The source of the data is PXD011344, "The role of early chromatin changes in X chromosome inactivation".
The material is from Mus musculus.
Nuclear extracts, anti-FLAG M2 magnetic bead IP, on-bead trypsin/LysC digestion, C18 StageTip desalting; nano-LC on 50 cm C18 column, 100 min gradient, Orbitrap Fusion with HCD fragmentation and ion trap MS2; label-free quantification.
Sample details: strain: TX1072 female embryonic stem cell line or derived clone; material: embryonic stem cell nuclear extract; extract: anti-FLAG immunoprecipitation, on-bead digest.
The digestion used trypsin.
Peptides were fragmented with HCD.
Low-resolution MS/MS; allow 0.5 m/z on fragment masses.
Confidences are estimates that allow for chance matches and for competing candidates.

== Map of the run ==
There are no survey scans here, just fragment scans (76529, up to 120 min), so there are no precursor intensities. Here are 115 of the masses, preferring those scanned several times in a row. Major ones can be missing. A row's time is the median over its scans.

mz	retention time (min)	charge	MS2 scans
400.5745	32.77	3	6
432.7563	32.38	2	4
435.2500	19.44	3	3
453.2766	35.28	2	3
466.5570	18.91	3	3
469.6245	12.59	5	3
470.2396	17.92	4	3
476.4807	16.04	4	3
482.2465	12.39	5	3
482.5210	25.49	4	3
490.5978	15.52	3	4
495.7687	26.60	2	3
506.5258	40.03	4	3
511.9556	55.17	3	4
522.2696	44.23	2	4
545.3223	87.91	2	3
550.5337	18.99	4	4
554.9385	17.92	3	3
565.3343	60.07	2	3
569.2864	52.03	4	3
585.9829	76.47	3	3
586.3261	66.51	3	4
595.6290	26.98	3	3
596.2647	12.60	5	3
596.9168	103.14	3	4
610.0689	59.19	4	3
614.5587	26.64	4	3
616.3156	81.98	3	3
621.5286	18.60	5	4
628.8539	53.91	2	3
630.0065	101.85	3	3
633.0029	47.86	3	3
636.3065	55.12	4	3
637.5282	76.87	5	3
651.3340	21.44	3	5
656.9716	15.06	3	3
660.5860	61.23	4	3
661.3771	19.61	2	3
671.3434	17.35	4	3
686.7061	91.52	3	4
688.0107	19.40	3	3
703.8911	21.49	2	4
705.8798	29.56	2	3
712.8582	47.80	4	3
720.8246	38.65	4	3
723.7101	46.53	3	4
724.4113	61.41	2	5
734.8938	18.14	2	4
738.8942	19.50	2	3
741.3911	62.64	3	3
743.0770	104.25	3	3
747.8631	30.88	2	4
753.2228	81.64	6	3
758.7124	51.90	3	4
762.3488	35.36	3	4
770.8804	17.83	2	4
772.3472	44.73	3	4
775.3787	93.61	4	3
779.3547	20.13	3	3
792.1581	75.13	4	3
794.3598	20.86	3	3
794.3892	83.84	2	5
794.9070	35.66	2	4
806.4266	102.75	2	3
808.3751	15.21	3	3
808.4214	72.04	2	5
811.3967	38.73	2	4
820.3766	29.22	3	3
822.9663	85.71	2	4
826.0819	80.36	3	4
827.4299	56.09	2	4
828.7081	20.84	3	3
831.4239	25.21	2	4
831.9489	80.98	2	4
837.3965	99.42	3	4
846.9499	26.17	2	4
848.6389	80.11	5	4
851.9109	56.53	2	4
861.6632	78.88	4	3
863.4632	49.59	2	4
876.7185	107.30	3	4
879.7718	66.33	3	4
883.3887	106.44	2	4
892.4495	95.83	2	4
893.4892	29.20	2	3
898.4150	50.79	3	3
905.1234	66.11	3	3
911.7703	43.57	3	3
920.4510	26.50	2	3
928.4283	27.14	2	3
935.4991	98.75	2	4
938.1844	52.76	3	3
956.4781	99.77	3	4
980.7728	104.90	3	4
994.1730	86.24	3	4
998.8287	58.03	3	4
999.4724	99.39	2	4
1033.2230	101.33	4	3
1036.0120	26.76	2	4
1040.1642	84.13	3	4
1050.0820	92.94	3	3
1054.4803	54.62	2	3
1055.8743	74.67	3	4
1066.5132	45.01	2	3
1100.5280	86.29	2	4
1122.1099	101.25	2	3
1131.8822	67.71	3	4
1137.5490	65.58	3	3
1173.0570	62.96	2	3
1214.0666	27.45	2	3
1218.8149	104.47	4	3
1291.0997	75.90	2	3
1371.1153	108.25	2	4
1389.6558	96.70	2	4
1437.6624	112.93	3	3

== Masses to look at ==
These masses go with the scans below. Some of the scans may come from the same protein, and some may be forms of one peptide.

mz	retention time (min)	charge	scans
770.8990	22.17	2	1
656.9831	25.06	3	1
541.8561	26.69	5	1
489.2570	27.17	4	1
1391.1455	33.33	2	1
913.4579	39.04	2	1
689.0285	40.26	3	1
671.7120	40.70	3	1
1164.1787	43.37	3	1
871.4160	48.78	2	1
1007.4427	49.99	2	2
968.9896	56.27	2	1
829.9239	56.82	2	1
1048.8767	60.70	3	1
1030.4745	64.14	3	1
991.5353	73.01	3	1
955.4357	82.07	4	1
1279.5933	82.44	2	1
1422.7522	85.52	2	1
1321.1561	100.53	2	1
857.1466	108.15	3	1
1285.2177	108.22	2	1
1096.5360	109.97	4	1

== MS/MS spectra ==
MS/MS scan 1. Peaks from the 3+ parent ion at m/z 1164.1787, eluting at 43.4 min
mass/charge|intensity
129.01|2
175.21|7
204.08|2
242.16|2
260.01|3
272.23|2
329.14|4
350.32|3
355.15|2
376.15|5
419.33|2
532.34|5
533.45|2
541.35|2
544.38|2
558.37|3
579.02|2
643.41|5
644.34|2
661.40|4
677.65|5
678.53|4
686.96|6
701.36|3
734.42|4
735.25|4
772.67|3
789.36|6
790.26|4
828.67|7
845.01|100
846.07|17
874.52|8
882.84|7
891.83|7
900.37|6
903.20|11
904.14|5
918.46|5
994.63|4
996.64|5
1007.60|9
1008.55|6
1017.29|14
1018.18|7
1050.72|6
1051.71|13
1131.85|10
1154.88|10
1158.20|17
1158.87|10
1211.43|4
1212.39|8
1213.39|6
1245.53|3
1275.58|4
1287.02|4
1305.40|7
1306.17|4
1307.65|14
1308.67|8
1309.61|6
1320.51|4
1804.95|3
Identified fragments: 204.08: y2 +GK, 532.34: y5 +RTA, 661.40: y6 +E, 1050.72: y9 +M[Oxidation]LE, 828.67: y25+++, 175.21: b2 +CA, 1007.60: b10, 643.41: y6-H2O, 772.67: y7-H2O, 272.23: b3-H2O, 1275.58: b14-H2O, 1158.20: prec-H2O+++, 533.45: y5 iso1, 644.34: y6-H2O iso1, 1008.55: b10 iso1
Candidate: CADDNQEACGSAGAAALPGETPSPPEM[Oxidation]LEERTAGK selected as M+1 - moderate

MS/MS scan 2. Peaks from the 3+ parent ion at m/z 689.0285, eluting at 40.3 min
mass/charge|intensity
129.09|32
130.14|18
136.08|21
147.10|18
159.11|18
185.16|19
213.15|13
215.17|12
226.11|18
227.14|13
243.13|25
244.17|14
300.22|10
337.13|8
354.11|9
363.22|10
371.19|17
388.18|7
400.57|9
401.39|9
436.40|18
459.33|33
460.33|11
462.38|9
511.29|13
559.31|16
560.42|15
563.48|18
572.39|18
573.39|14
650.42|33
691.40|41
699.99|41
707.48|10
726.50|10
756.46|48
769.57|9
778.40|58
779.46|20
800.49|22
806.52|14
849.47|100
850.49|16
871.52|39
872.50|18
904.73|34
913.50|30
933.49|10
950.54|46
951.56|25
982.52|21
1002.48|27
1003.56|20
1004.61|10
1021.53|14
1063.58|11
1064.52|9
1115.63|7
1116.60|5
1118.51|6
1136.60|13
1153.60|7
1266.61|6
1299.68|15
Identified fragments: 363.22: y3 +TSR, 462.38: y4 +V, 563.48: y5 +T, 691.40: y7 +GA, 778.40: y8 +S, 849.47: y9 +A, 950.54: y10 +T, 1063.58: y11 +I, 904.73: y20++, 129.09: b2++ +KQ, 559.31: b6, 800.49: b9 +AGL, 871.52: b10 +A, 436.40: b10++, 1002.48: b11 +M, 1115.63: b12 +I, 337.13: y7-H2O++, 933.49: y10-NH3, 707.48: b16-H2O++, 779.46: y8 iso1, 850.49: y9 iso1, 872.50: b10 iso1, 951.56: y10 iso1, 1003.56: b11 iso1, 1064.52: y11 iso1, 1116.60: b12 iso1
Candidate: KQSGSAAGLAMITASGATVTSR - very high

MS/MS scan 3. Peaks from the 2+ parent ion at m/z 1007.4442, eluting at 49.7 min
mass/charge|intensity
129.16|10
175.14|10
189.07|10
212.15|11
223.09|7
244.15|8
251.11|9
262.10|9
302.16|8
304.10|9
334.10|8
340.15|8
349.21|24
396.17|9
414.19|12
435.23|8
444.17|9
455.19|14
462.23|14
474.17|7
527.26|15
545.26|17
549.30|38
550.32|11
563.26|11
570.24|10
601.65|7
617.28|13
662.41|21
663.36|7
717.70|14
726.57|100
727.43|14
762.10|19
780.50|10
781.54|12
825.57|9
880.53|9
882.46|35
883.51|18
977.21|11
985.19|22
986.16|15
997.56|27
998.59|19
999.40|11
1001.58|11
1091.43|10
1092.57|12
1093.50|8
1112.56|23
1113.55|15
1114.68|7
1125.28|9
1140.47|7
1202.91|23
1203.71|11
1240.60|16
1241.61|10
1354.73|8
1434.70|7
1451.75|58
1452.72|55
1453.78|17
Identified fragments: 175.14: y1 +R, 262.10: y2 +S, 349.21: y3 +S, 462.23: y4 +L, 549.30: y5 +S, 662.41: y6 +L, 825.57: y7 +Y, 882.46: y8 +G, 997.56: y9 +D, 1112.56: y10 +D, 1240.60: y11 +Q, 1354.73: y12 +N, 1451.75: y13 +P, 726.57: y13++, 762.10: y14++ +A, 189.07: b2 +TS, 435.23: b4 +MD, 563.26: b6 +GA, 244.15: y2-H2O, 1434.70: y13-NH3, 781.54: y15-H2O++, 302.16: b3-H2O, 474.17: b5-H2O, 545.26: b6-H2O, 550.32: y5 iso1, 663.36: y6 iso1, 883.51: y8 iso1, 1113.55: y10 iso1, 1241.61: y11 iso1, 1452.72: y13 iso1
Candidate: TSMDGAPNQDDGYLSLSSR - very high

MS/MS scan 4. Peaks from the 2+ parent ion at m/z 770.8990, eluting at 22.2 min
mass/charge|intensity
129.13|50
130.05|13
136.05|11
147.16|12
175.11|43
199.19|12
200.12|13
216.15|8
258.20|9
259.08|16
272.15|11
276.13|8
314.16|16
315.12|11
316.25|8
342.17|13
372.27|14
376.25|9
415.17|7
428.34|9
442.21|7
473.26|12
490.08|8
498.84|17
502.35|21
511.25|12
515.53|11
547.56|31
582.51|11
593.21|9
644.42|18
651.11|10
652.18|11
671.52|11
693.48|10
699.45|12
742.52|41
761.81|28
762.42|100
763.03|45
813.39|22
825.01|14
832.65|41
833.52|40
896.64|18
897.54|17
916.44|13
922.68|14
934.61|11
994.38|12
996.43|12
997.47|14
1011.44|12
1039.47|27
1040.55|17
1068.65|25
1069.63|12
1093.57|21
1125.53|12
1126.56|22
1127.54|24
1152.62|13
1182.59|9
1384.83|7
Identified fragments: 175.11: y1 +R, 276.13: y2 +T, 502.35: y4 +LI, 1068.65: y9, 1182.59: y10 +N, 1384.83: y12 +AM, 473.26: b4, 699.45: b6 +PE, 813.39: b7 +N, 1039.47: b9 +PE, 1152.62: b10 +L, 258.20: y2-H2O, 372.27: y3-NH3, 342.17: b3-NH3, 129.13: a1, 200.12: a2, 1011.44: a9, 761.81: prec-H2O++, 1040.55: b9 iso1, 1069.63: y9 iso1
Candidate: RAMNPENPELITR - very high

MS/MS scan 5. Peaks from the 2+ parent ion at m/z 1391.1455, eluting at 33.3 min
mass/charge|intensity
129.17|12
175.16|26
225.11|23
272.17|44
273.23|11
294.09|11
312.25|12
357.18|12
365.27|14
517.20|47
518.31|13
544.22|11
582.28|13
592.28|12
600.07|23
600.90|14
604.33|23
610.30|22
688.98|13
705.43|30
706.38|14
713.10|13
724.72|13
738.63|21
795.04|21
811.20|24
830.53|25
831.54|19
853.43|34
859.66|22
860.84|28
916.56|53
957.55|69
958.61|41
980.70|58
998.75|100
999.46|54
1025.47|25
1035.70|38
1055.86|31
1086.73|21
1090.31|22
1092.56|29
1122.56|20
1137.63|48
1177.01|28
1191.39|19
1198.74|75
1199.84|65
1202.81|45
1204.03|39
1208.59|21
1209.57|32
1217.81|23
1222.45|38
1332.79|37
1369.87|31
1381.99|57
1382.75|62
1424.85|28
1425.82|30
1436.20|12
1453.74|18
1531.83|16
Identified fragments: 175.16: y1 +R, 517.20: y5, 604.33: y6 +S, 705.43: y7 +T, 1035.70: y11, 1122.56: y12 +S, 1209.57: y13 +S, 1453.74: y15 +PF, 225.11: b2 +SH, 312.25: b3 +S, 610.30: b7, 853.43: b9 +QD, 1025.47: b11 +TA, 713.10: b15++, 294.09: b3-H2O, 365.27: b4-H2O, 592.28: b7-H2O, 582.28: a7, 1381.99: prec-H2O++, 518.31: y5 iso1, 706.38: y7 iso1
Candidate: SHSAGGLQDTATNSPFSSGSSVTSPSGTR selected as M+1 - very high

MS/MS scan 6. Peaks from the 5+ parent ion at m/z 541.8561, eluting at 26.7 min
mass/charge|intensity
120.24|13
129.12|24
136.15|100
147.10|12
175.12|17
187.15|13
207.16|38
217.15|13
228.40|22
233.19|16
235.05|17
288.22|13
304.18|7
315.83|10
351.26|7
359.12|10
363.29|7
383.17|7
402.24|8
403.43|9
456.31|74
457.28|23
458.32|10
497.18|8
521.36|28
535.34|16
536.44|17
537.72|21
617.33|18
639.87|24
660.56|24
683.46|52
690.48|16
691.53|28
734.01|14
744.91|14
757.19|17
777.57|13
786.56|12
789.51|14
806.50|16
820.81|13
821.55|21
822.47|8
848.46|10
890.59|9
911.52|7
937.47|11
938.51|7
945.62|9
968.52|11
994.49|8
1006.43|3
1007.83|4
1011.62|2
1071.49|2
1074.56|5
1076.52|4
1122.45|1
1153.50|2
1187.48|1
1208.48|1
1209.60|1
Identified fragments: 175.12: y1 +R, 359.12: y3 +SP, 456.31: y4 +P, 806.50: y8, 937.47: y9 +M, 1074.56: y10 +H, 660.56: y13++ +SSA, 734.01: y14++ +F, 777.57: y15++ +S, 820.81: y16++ +S, 757.19: y22+++, 848.46: y25+++ +ADS, 235.05: b2 +YA, 1007.83: b20++, 789.51: y8-NH3, 217.15: b2-H2O, 207.16: a2, 120.24: imm(F), 136.15: imm(Y), 457.28: y4 iso1, 938.51: y9 iso1
Candidate: YADSSGRNTLSSFSSAHMGGHVPSPR - very high

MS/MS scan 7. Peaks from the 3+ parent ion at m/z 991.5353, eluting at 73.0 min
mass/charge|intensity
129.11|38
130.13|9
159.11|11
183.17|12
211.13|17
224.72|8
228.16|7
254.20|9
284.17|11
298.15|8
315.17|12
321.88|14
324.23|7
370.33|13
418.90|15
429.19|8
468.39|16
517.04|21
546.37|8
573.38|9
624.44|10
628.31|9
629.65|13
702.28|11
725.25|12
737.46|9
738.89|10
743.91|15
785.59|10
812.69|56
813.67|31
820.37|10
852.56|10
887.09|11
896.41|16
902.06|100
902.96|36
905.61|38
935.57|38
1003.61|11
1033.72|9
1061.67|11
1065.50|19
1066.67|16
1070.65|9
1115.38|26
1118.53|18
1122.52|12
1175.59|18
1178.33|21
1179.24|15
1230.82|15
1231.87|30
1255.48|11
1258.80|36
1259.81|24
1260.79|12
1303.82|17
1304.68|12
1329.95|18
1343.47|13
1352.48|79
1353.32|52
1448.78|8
Identified fragments: 546.37: y5, 905.61: y8 +PYV, 1033.72: y9 +K, 1118.53: y19++, 1175.59: y20++ +I, 1231.87: y21++ +I, 1329.95: y23++ +PV, 887.09: y23+++, 228.16: b2 +KV, 315.17: b3 +S, 624.44: b6 +PVI, 737.46: b7 +I, 852.56: b8 +D, 129.11: y1-H2O, 628.31: y6-NH3, 211.13: b2-NH3, 298.15: b3-NH3, 159.11: imm(W)
Candidate: KVSPVIIDNTNLQAWEMKPYVALSQK - high

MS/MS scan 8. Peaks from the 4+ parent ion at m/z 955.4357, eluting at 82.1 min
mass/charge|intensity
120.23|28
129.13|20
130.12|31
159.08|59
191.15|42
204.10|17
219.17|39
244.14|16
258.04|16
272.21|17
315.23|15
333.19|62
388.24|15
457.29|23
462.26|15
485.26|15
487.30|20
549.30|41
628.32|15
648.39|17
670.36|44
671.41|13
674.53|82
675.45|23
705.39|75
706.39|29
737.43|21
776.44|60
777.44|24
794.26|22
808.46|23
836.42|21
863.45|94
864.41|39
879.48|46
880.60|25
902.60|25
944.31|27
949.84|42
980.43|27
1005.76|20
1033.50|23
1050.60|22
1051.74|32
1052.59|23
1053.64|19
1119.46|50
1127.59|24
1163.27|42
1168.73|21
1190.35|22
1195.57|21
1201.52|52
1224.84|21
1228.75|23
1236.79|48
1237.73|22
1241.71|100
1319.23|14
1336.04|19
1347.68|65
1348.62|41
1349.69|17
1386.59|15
Identified fragments: 204.10: y2 +GK, 462.26: y4 +EE, 549.30: y5 +S, 648.39: y6 +V, 705.39: y7 +G, 776.44: y8 +A, 863.45: y9 +S, 1347.68: y14, 674.53: y14++, 1119.46: y30+++, 219.17: b2 +FA, 1236.79: b20++, 129.13: y1-H2O, 130.12: y1-NH3, 191.15: a2, 315.23: b3-H2O or y3-H2O, 333.19: y3 or b3, 1163.27: y31+++ or b31+++, 1224.84: y33+++ or b33+++, 159.08: imm(W), 706.39: y7 iso1, 777.44: y8 iso1, 864.41: y9 iso1, 1348.62: y14 iso1
Candidate: FANMEEFINEDKQEMEKNLMPGSGWSAGVSEEGK - high

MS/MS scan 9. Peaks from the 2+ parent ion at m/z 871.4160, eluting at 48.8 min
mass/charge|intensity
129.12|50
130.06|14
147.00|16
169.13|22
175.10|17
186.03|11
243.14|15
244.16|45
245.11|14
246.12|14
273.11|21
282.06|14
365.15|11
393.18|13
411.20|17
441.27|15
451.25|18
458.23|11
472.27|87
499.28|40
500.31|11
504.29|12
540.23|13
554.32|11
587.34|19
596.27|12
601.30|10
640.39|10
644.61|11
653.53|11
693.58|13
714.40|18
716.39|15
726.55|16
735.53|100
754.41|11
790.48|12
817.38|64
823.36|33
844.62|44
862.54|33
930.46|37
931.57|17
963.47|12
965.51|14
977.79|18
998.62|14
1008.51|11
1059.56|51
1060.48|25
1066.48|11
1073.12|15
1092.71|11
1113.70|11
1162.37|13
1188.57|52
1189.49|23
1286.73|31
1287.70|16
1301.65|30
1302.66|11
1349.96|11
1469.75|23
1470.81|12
Identified fragments: 175.10: y1 +R, 246.12: y2 +A, 472.27: y4 +PE, 587.34: y5 +D, 716.39: y6 +E, 817.38: y7 +T, 930.46: y8 +L, 1059.56: y9 +E, 1188.57: y10 +E, 1301.65: y11 +L, 1469.75: y13 +PA, 735.53: y13++, 273.11: b3 +SGQ, 441.27: b5 +PA, 554.32: b6 +L, 726.55: y13-H2O++, 1008.51: b10-H2O, 862.54: prec-H2O++, 931.57: y8 iso1, 1060.48: y9 iso1, 1189.49: y10 iso1, 1302.66: y11 iso1, 1470.81: y13 iso1
Candidate: SGQPALEELTEDPEAR - very high

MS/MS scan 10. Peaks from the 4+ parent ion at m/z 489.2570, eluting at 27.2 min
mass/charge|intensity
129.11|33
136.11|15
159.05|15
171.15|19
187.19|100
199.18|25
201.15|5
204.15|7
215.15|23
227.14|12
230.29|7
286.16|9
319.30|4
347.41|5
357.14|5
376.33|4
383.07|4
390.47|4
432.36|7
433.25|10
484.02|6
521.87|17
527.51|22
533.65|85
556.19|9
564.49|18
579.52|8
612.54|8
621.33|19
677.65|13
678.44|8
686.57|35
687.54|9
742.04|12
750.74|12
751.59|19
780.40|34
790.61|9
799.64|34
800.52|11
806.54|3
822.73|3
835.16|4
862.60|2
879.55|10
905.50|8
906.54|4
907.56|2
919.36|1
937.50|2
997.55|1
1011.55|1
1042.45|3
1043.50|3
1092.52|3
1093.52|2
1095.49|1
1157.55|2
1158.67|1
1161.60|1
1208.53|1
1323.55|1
Identified fragments: 376.33: y3 +TKK, 905.50: y7, 1042.45: y8 +H, 521.87: y8++, 1157.55: y9 +D, 579.52: y9++, 686.57: y11++ +TL, 750.74: y12++ +E, 799.64: y13++ +P, 533.65: y13+++, 835.16: y14++ +A, 215.15: b2 +TL, 286.16: b3 +A, 357.14: b4 +A, 129.11: y1-H2O, 742.04: y12-H2O++, 390.47: b8-H2O++, 187.19: a2, 677.65: y11-H2O++ or y11-NH3++, 159.05: imm(W), 906.54: y7 iso1, 1158.67: y9 iso1
Candidate: TLAAPETLDHWNTQTKK - very high

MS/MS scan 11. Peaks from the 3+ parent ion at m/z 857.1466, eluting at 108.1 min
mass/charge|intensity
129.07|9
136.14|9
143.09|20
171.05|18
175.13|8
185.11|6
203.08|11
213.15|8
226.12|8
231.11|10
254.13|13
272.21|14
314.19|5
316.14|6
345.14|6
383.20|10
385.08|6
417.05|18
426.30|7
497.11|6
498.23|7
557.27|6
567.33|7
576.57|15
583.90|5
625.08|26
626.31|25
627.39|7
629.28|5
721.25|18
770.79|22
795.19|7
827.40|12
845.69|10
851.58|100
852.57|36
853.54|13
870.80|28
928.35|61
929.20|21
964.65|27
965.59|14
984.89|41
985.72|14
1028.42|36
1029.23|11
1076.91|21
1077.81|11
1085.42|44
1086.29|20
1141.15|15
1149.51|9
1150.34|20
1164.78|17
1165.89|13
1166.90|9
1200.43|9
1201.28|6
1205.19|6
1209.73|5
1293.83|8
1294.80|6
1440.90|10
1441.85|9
Identified fragments: 175.13: y1 +R, 314.19: y5++, 851.58: y7 +PK, 964.65: y8 +I, 1164.78: y10 +SL, 1293.83: y11 +E, 1440.90: y12 +F, 721.25: y12++, 770.79: y13++ +V, 827.40: y14++ +L, 870.80: y15++ +S, 928.35: y16++ +D, 984.89: y17++ +L, 1028.42: y18++ +S, 1085.42: y19++ +N, 1149.51: y20++ +E, 1200.43: y21++ +T, 171.05: b2 +GL, 272.21: b3 +T, 254.13: b3-H2O, 383.20: b4-H2O, 498.23: b5-NH3, 852.57: y7 iso1, 965.59: y8 iso1, 1165.89: y10 iso1, 1294.80: y11 iso1, 1441.85: y12 iso1
Candidate: GLTENSLDSLVFESLIPKPILQR - very high

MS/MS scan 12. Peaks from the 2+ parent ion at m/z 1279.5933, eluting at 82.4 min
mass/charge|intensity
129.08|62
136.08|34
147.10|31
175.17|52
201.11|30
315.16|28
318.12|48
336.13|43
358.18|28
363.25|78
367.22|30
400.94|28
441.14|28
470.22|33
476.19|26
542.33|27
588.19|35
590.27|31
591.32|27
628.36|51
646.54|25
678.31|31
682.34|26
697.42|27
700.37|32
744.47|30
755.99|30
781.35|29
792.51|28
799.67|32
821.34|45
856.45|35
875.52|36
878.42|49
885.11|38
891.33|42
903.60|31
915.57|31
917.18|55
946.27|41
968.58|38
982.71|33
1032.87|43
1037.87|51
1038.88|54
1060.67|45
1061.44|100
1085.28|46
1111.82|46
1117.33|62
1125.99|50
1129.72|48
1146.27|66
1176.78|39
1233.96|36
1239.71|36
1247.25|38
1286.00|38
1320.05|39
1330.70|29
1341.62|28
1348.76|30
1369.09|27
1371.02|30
Identified fragments: 147.10: y1 +K, 363.25: y3 +LC, 476.19: y4 +I, 590.27: y5 +N, 946.27: y8 +ENL, 1348.76: y12, 336.13: b3 +STF, 129.08: y1-H2O, 1330.70: y12-H2O, 318.12: b3-H2O, 891.33: b8-H2O
Candidate: STFVEESELTSADESENLNILCK - high

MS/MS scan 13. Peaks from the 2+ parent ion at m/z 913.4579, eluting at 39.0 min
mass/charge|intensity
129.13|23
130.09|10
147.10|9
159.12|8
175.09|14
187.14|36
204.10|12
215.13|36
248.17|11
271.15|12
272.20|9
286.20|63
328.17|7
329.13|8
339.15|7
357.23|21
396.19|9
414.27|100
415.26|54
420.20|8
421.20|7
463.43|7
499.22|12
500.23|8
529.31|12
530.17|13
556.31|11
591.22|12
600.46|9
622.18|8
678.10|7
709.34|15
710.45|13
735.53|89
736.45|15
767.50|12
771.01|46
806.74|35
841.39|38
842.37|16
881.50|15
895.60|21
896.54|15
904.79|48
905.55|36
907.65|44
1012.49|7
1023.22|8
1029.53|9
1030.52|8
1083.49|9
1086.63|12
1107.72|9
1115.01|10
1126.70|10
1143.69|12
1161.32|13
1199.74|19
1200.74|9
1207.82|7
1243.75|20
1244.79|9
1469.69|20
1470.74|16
Relative to scan 10, the neutral mass is about 128.10 Da lighter. Shared peaks include scan 10's b2, b3 and b4. Moved by the same mass, divided by the ion's charge: scan 10's y3 to 248.17 (y2 here), y9 to 1029.53 (y8 here), y11++ to 622.18 (y10++ here), y13++ to 735.53 (y12++ here), y14++ to 771.01 (y13++ here).
Identified fragments: 147.10: y1 +K, 248.17: y2 +T, 591.22: y5 +NTQ, 1029.53: y8 +DHW, 1243.75: y10 +TL, 622.18: y10++, 1469.69: y12 +PE, 735.53: y12++, 771.01: y13++ +A, 806.74: y14++ +A, 215.13: b2 +TL, 286.20: b3 +A, 357.23: b4 +A, 129.13: y1-H2O, 1012.49: y8-NH3, 678.10: y11-H2O++, 339.15: b4-H2O, 187.14: a2, 329.13: a4, 904.79: prec-H2O++, 159.12: imm(W), 1244.79: y10 iso1, 1470.74: y12 iso1
Candidate: TLAAPETLDHWNTQTK - very high

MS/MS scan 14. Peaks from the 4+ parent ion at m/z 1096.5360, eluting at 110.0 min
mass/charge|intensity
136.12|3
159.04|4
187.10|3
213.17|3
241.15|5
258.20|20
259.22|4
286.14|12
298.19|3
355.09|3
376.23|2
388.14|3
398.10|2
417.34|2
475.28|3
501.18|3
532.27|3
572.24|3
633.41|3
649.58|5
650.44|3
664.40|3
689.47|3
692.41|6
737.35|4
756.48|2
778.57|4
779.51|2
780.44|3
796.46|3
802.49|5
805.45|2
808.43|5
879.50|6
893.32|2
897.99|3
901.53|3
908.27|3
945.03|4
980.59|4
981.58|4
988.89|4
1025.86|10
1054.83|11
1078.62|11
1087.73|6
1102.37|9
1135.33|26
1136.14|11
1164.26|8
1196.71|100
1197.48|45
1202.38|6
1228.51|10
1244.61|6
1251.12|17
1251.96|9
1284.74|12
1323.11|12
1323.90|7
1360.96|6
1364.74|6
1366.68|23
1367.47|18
Identified fragments: 692.41: y6, 981.58: y17++, 1135.33: y20++ +PPL, 1228.51: y21++ +W, 1025.86: y26+++, 1054.83: y27+++ +S, 1102.37: y29+++ +AA, 1164.26: y30+++ +W, 1196.71: y31+++ +P, 1251.12: y32+++ +Y, 1366.68: y35+++ +MDT, 286.14: b2 +WV, 417.34: b3 +M, 532.27: b4 +D, 633.41: b5 +T, 796.46: b6 +Y, 893.32: b7 +P, 258.20: a2, 136.12: imm(Y)
Candidate: WVMDTYPWAASPQQHEWPPLLQLRPEDVGFDGYSLPR selected as M+1 - high

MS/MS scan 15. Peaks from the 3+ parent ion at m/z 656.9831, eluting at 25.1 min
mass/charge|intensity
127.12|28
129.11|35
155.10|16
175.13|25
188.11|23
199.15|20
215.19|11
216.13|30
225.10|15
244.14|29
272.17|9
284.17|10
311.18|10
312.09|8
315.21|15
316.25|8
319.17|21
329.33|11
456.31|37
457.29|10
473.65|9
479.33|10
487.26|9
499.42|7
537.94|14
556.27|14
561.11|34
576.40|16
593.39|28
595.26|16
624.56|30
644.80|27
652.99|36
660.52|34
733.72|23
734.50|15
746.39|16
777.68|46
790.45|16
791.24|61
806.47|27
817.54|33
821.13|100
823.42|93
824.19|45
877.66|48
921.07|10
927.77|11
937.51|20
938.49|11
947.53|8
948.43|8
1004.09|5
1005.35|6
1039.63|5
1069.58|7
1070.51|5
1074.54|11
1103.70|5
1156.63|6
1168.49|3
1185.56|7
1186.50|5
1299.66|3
Compared with scan 6, the neutral mass is about 736.32 Da lighter. Shared peaks include that scan's y4, y8, y9, y10, y13++, y14++, y15++ and y16++.
Identified fragments: 175.13: y1 +R, 272.17: y2 +P, 456.31: y4 +PS, 806.47: y8, 937.51: y9 +M, 1074.54: y10 +H, 660.52: y13++ +SSA, 733.72: y14++ +F, 777.68: y15++ +S, 821.13: y16++ +S, 877.66: y17++ +L, 216.13: b2 +NT, 329.33: b3 +L, 199.15: b2-NH3, 311.18: b3-H2O, 188.11: a2, 537.94: y10++ or b16+++, 457.29: y4 iso1, 938.49: y9 iso1
Candidate: NTLSSFSSAHMGGHVPSPR - very high

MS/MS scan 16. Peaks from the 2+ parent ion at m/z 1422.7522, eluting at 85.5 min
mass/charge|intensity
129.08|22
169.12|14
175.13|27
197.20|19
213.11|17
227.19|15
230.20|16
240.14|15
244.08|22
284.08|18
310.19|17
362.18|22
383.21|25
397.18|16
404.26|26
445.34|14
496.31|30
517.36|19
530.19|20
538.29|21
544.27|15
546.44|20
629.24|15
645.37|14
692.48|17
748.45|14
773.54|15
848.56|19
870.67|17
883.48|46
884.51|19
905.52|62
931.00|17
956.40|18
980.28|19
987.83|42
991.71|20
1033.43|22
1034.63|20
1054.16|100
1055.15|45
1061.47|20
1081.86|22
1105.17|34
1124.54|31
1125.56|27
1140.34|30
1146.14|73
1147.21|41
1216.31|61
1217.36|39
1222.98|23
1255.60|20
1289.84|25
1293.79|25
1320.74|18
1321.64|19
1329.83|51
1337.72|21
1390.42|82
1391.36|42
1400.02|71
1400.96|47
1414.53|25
Against scan 7, this peptide measures about 128.09 Da lighter. Shared peaks include that scan's y5, y8, y9 and y23++. Shifted by that mass: scan 7's b6 to 496.31 (b5 here).
Identified fragments: 362.18: y3 +SQK, 546.44: y5 +AL, 645.37: y6 +V, 905.52: y8 +PY, 1033.43: y9 +K, 1293.79: y11 +EM, 1329.83: y23++, 284.08: b3 +VSP, 383.21: b4 +V, 496.31: b5 +I, 129.08: y1-H2O, 169.12: b2-H2O
Candidate: VSPVIIDNTNLQAWEMKPYVALSQK - high

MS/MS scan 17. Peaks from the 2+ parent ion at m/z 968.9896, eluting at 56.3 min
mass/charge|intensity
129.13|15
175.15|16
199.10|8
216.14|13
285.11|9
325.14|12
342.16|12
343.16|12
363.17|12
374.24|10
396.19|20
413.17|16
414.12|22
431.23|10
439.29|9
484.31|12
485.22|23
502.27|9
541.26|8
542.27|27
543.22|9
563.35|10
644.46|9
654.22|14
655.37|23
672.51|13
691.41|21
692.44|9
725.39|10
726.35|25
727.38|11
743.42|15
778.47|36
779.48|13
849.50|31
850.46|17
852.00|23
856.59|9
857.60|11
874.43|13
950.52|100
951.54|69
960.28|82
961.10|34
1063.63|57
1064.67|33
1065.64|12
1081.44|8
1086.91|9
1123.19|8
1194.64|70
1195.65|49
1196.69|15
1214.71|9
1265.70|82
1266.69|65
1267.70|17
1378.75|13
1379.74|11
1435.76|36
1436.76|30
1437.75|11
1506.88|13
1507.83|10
Relative to scan 2, this peptide measures about 128.10 Da lighter. Recurring here: that scan's y3, y5, y7, y8, y9, y10 and y11. Moved by the same mass: scan 2's b6 to 431.23 (b5 here), b9 to 672.51 (b8 here), b10 to 743.42 (b9 here), b11 to 874.43 (b10 here).
Identified fragments: 175.15: y1 +R, 363.17: y3 +TS, 563.35: y5 +TV, 691.41: y7 +GA, 778.47: y8 +S, 849.50: y9 +A, 950.52: y10 +T, 1063.63: y11 +I, 1194.64: y12 +M, 1265.70: y13 +A, 1378.75: y14 +L, 1435.76: y15 +G, 1506.88: y16 +A, 216.14: b2 +QS, 431.23: b5 +GSA, 502.27: b6 +A, 672.51: b8 +GL, 743.42: b9 +A, 874.43: b10 +M, 199.10: b2-NH3, 342.16: b4-H2O, 413.17: b5-H2O, 414.12: b5-NH3, 484.31: b6-H2O, 485.22: b6-NH3, 541.26: b7-H2O, 542.27: b7-NH3, 655.37: b8-NH3, 725.39: b9-H2O, 726.35: b9-NH3, 644.46: a8, 960.28: prec-H2O++, 543.22: b7-NH3 iso1, 692.44: y7 iso1, 727.38: b9-NH3 iso1, 779.48: y8 iso1, 850.46: y9 iso1, 951.54: y10 iso1, 1064.67: y11 iso1, 1195.65: y12 iso1, 1266.69: y13 iso1, 1379.74: y14 iso1, 1436.76: y15 iso1, 1507.83: y16 iso1
Candidate: QSGSAAGLAMITASGATVTSR - very high

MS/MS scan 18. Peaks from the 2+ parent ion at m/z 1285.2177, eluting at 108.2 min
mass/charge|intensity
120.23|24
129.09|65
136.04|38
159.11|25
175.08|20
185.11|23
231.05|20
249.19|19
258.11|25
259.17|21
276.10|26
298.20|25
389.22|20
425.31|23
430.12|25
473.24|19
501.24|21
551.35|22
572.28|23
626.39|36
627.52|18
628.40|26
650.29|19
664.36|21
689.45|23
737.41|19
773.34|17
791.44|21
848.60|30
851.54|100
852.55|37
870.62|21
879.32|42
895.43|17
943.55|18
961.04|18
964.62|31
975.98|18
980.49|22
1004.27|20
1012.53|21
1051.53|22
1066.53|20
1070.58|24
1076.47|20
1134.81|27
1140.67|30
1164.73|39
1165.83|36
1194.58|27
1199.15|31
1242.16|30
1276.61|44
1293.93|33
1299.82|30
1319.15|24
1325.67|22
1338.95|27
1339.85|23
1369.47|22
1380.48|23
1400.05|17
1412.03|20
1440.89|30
The same neutral mass as scan 11, in a different charge state and at about the same time. Shared peaks include scan 11's y1, y7, y8, y10, y11, y12 and y15++.
Identified fragments: 175.08: y1 +R, 626.39: y5, 851.54: y7 +PK, 964.62: y8 +I, 1164.73: y10 +SL, 1293.93: y11 +E, 1440.89: y12 +F, 870.62: y15++ +SLV, 737.41: y6-NH3, 1012.53: b10-H2O, 627.52: y5 iso1, 852.55: y7 iso1, 1165.83: y10 iso1
Candidate: GLTENSLDSLVFESLIPKPILQR - high

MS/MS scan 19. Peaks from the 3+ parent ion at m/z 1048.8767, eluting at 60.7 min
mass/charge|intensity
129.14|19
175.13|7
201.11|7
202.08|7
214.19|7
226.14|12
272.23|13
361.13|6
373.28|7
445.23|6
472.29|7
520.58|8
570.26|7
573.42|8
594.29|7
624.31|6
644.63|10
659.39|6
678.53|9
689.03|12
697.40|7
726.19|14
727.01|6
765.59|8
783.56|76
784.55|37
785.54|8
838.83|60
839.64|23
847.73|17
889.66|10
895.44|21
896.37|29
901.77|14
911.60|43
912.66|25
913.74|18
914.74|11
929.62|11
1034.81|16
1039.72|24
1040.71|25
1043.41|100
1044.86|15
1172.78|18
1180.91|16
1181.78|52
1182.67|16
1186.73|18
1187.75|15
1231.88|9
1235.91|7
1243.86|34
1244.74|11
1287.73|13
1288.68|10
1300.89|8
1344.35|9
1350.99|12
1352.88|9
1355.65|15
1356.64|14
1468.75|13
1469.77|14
Identified fragments: 175.13: y1 +R, 272.23: y2 +P, 373.28: y3 +T, 573.42: y5 +SL, 783.56: y7 +PL, 911.60: y8 +Q, 1039.72: y9 +K, 520.58: y9++, 1186.73: y10 +F, 1287.73: y11 +T, 644.63: y11++, 838.83: y15++, 895.44: y16++ +L, 202.08: b2 +SN, 445.23: b4 +NE, 659.39: b6 +TL, 1355.65: b12, 678.53: b12++, 1468.75: b13 +L, 847.73: b16++ +PGA, 765.59: y7-H2O, 784.55: y7 iso1, 912.66: y8 iso1, 1187.75: y10 iso1, 1288.68: y11 iso1, 1356.64: b12 iso1, 1469.77: b13 iso1
Candidate: SNNETLPDRQAELPGAYTFKQPLSLTPR selected as M+1 - low; alternatively SNNETLPDRQAELPGAYTFKQ[Deamidated]PLSLTPR - very low

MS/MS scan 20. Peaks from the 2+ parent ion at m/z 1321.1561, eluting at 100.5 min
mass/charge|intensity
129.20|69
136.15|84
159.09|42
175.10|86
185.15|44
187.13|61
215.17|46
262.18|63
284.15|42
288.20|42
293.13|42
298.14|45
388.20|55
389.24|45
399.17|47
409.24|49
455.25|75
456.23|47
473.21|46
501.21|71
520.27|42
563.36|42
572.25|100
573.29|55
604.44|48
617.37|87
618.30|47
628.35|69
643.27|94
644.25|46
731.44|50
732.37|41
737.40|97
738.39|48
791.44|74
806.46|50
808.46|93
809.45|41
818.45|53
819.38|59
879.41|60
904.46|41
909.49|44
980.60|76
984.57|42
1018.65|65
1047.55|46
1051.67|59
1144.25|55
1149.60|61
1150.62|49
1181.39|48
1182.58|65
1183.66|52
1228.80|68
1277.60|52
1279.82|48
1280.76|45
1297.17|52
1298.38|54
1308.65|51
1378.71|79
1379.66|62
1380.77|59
Identified fragments: 175.10: y1 +R, 288.20: y2 +L, 520.27: y4 +TM, 617.37: y5 +P, 731.44: y6 +N, 818.45: y7 +S, 1018.65: y9 +SL, 1149.60: y10 +M, 1277.60: y11 +Q, 1378.71: y12 +T, 262.18: b2 +FN, 409.24: b3 +F, 737.40: b6 +SQL, 808.46: b7 +A, 791.44: b7-NH3, 618.30: y5 iso1, 738.39: b6 iso1, 809.45: b7 iso1, 1150.62: y10 iso1, 1379.66: y12 iso1
Candidate: FNFSQLASPTAVTQMSLSNPTMLR - very high

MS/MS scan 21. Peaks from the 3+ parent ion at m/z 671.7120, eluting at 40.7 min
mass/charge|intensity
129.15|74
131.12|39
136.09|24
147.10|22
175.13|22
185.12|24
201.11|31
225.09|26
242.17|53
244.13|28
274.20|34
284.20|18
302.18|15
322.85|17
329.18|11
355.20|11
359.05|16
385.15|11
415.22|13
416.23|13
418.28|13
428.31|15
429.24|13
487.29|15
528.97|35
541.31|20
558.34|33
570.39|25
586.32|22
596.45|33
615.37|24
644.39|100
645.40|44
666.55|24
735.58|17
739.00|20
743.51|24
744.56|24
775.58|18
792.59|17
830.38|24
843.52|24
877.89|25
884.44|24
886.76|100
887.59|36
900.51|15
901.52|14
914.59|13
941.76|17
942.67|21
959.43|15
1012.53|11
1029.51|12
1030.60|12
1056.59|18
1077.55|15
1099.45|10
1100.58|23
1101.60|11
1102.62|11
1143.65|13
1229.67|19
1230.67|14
Identified fragments: 147.10: y1 +K, 418.28: y4 +GTL, 274.20: y5++ +E, 644.39: y6 +P, 322.85: y6++, 743.51: y7 +V, 1100.58: y10 +TQQ, 1229.67: y11 +E, 615.37: y11++, 792.59: y14++ +LLK, 528.97: y14+++, 886.76: y16++ +ST, 242.17: b2 +LQ, 329.18: b3 +S, 129.15: y1-H2O, 225.09: b2-NH3, 645.40: y6 iso1, 1101.60: y10 iso1, 1230.67: y11 iso1
Candidate: LQSTLLKETQQVPEGTLK - very high

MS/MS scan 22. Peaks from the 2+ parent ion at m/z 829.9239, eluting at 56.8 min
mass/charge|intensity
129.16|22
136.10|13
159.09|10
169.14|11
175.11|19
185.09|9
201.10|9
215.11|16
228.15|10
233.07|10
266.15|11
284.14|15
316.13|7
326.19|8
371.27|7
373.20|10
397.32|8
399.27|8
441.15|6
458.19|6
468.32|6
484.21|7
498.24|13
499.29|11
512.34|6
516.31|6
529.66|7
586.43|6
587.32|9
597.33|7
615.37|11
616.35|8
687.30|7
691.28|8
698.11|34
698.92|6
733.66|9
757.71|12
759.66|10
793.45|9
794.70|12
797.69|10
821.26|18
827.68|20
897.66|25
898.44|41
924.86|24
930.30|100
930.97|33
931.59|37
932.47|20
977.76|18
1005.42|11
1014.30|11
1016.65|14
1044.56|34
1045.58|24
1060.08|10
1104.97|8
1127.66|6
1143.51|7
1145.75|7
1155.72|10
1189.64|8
Identified fragments: 284.14: y2 +HK, 399.27: y3 +D, 931.59: y8, 1044.56: y9 +I, 516.31: b5, 615.37: b6 +V, 129.16: y1-H2O, 266.15: y2-H2O, 326.19: b3-H2O, 441.15: b4-H2O, 597.33: b6-H2O, 215.11: a2, 316.13: a3, 587.32: a6, 498.24: y4 or b5-H2O, 932.47: y8 iso1, 1045.58: y9 iso1
Candidate: ELTDGVIATFNVDHK - very high

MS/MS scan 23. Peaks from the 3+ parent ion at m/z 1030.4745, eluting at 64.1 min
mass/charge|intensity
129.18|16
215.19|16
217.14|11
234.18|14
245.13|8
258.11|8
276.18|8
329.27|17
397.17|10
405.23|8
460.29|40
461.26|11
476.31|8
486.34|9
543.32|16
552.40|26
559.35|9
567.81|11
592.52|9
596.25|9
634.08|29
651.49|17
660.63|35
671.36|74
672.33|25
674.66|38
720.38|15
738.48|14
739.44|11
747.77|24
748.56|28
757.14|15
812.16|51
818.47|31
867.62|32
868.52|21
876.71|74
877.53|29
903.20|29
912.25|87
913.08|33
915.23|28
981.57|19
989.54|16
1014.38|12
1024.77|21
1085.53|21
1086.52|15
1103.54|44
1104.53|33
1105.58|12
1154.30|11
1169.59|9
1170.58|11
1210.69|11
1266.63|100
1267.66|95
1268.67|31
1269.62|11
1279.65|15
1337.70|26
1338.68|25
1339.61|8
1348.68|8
Identified fragments: 234.18: y2 +SK, 460.29: y4 +PE, 671.36: y6 +PN, 818.47: y7 +F, 981.57: y8 +Y, 1169.59: y10 +ST, 1266.63: y11 +P, 634.08: y11++, 1337.70: y12 +A, 738.48: b7, 989.54: b10 +GGH, 1103.54: b11 +N, 552.40: b11++, 674.66: b13++ +PF, 747.77: b14++ +F, 812.16: b15++ +Q, 876.71: b16++ +E, 912.25: b17++ +A, 129.18: y1-H2O, 217.14: y2-NH3, 397.17: b4-H2O, 720.38: b7-H2O, 1085.53: b11-H2O, 867.62: b16-H2O++, 903.20: b17-H2O++, 215.19: a2, 486.34: a5 or b10-H2O++, 461.26: y4 iso1, 672.33: y6 iso1, 1104.53: b11 iso1, 1267.66: y11 iso1, 1338.68: y12 iso1
Candidate: ELGDVSHGGHNPFFQEAPSTYFPNPESK selected as M+1 - high

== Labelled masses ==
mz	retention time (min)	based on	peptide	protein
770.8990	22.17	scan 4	RAMNPENPELITR	N4bp2
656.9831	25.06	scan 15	NTLSSFSSAHMGGHVPSPR	a variant or close relative of Sbf1
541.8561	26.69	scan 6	YADSSGRNTLSSFSSAHMGGHVPSPR	a variant or close relative of Sbf1
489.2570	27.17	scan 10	TLAAPETLDHWNTQTKK	N4bp2
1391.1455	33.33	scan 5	SHSAGGLQDTATNSPFSSGSSVTSPSGTR selected as M+1	Nav2
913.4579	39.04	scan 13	TLAAPETLDHWNTQTK	N4bp2
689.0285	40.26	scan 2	KQSGSAAGLAMITASGATVTSR	Nav2
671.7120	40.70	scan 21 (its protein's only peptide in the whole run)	LQSTLLKETQQVPEGTLK	Nepro (rests on one peptide)
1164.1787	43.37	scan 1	CADDNQEACGSAGAAALPGETPSPPEM[Oxidation]LEERTAGK selected as M+1 (uncertain)	N4bp2, if the peptide is right
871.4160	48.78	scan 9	SGQPALEELTEDPEAR	Nav2
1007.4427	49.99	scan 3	TSMDGAPNQDDGYLSLSSR	Nav2
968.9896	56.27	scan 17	QSGSAAGLAMITASGATVTSR	Nav2
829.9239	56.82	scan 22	ELTDGVIATFNVDHK	Nav2
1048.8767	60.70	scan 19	SNNETLPDRQAELPGAYTFKQPLSLTPR selected as M+1 (uncertain)	N4bp2, if the peptide is right
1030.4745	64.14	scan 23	ELGDVSHGGHNPFFQEAPSTYFPNPESK selected as M+1	N4bp2
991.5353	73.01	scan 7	KVSPVIIDNTNLQAWEMKPYVALSQK	N4bp2
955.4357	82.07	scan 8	FANMEEFINEDKQEMEKNLMPGSGWSAGVSEEGK	N4bp2
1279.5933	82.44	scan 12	STFVEESELTSADESENLNILCK	N4bp2
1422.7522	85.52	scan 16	VSPVIIDNTNLQAWEMKPYVALSQK	N4bp2
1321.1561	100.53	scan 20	FNFSQLASPTAVTQMSLSNPTMLR	Nav2
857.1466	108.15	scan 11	GLTENSLDSLVFESLIPKPILQR	Nav2
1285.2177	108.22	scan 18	GLTENSLDSLVFESLIPKPILQR	Nav2
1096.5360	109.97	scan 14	WVMDTYPWAASPQQHEWPPLLQLRPEDVGFDGYSLPR selected as M+1	Nav2

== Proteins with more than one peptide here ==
- Scans 2, 3, 5, 9, 11, 14, 17, 18, 20 and 22: 9 peptides of Neuron navigator 2 (Nav2, V9GXT3). These scans cover residues 651-666, 1068-1089, 1111-1129, 1452-1504, 2003-2025, 2064-2078 and 2276-2312 of its 2371 residues.
- Scans 4, 7, 8, 10, 12, 13, 16 and 23: 8 peptides of NEDD4-binding protein 2-like 2 (N4bp2, F8VQG7). These scans cover residues 430-455, 584-611, 985-1007, 1117-1129, 1236-1269 and 1383-1399 of its 1678 residues. Scans 1 and 19 may belong here too.
- Scans 6 and 15: 2 peptides of Myotubularin-related protein 5 (Sbf1, Q6ZPE2) or of its close relatives.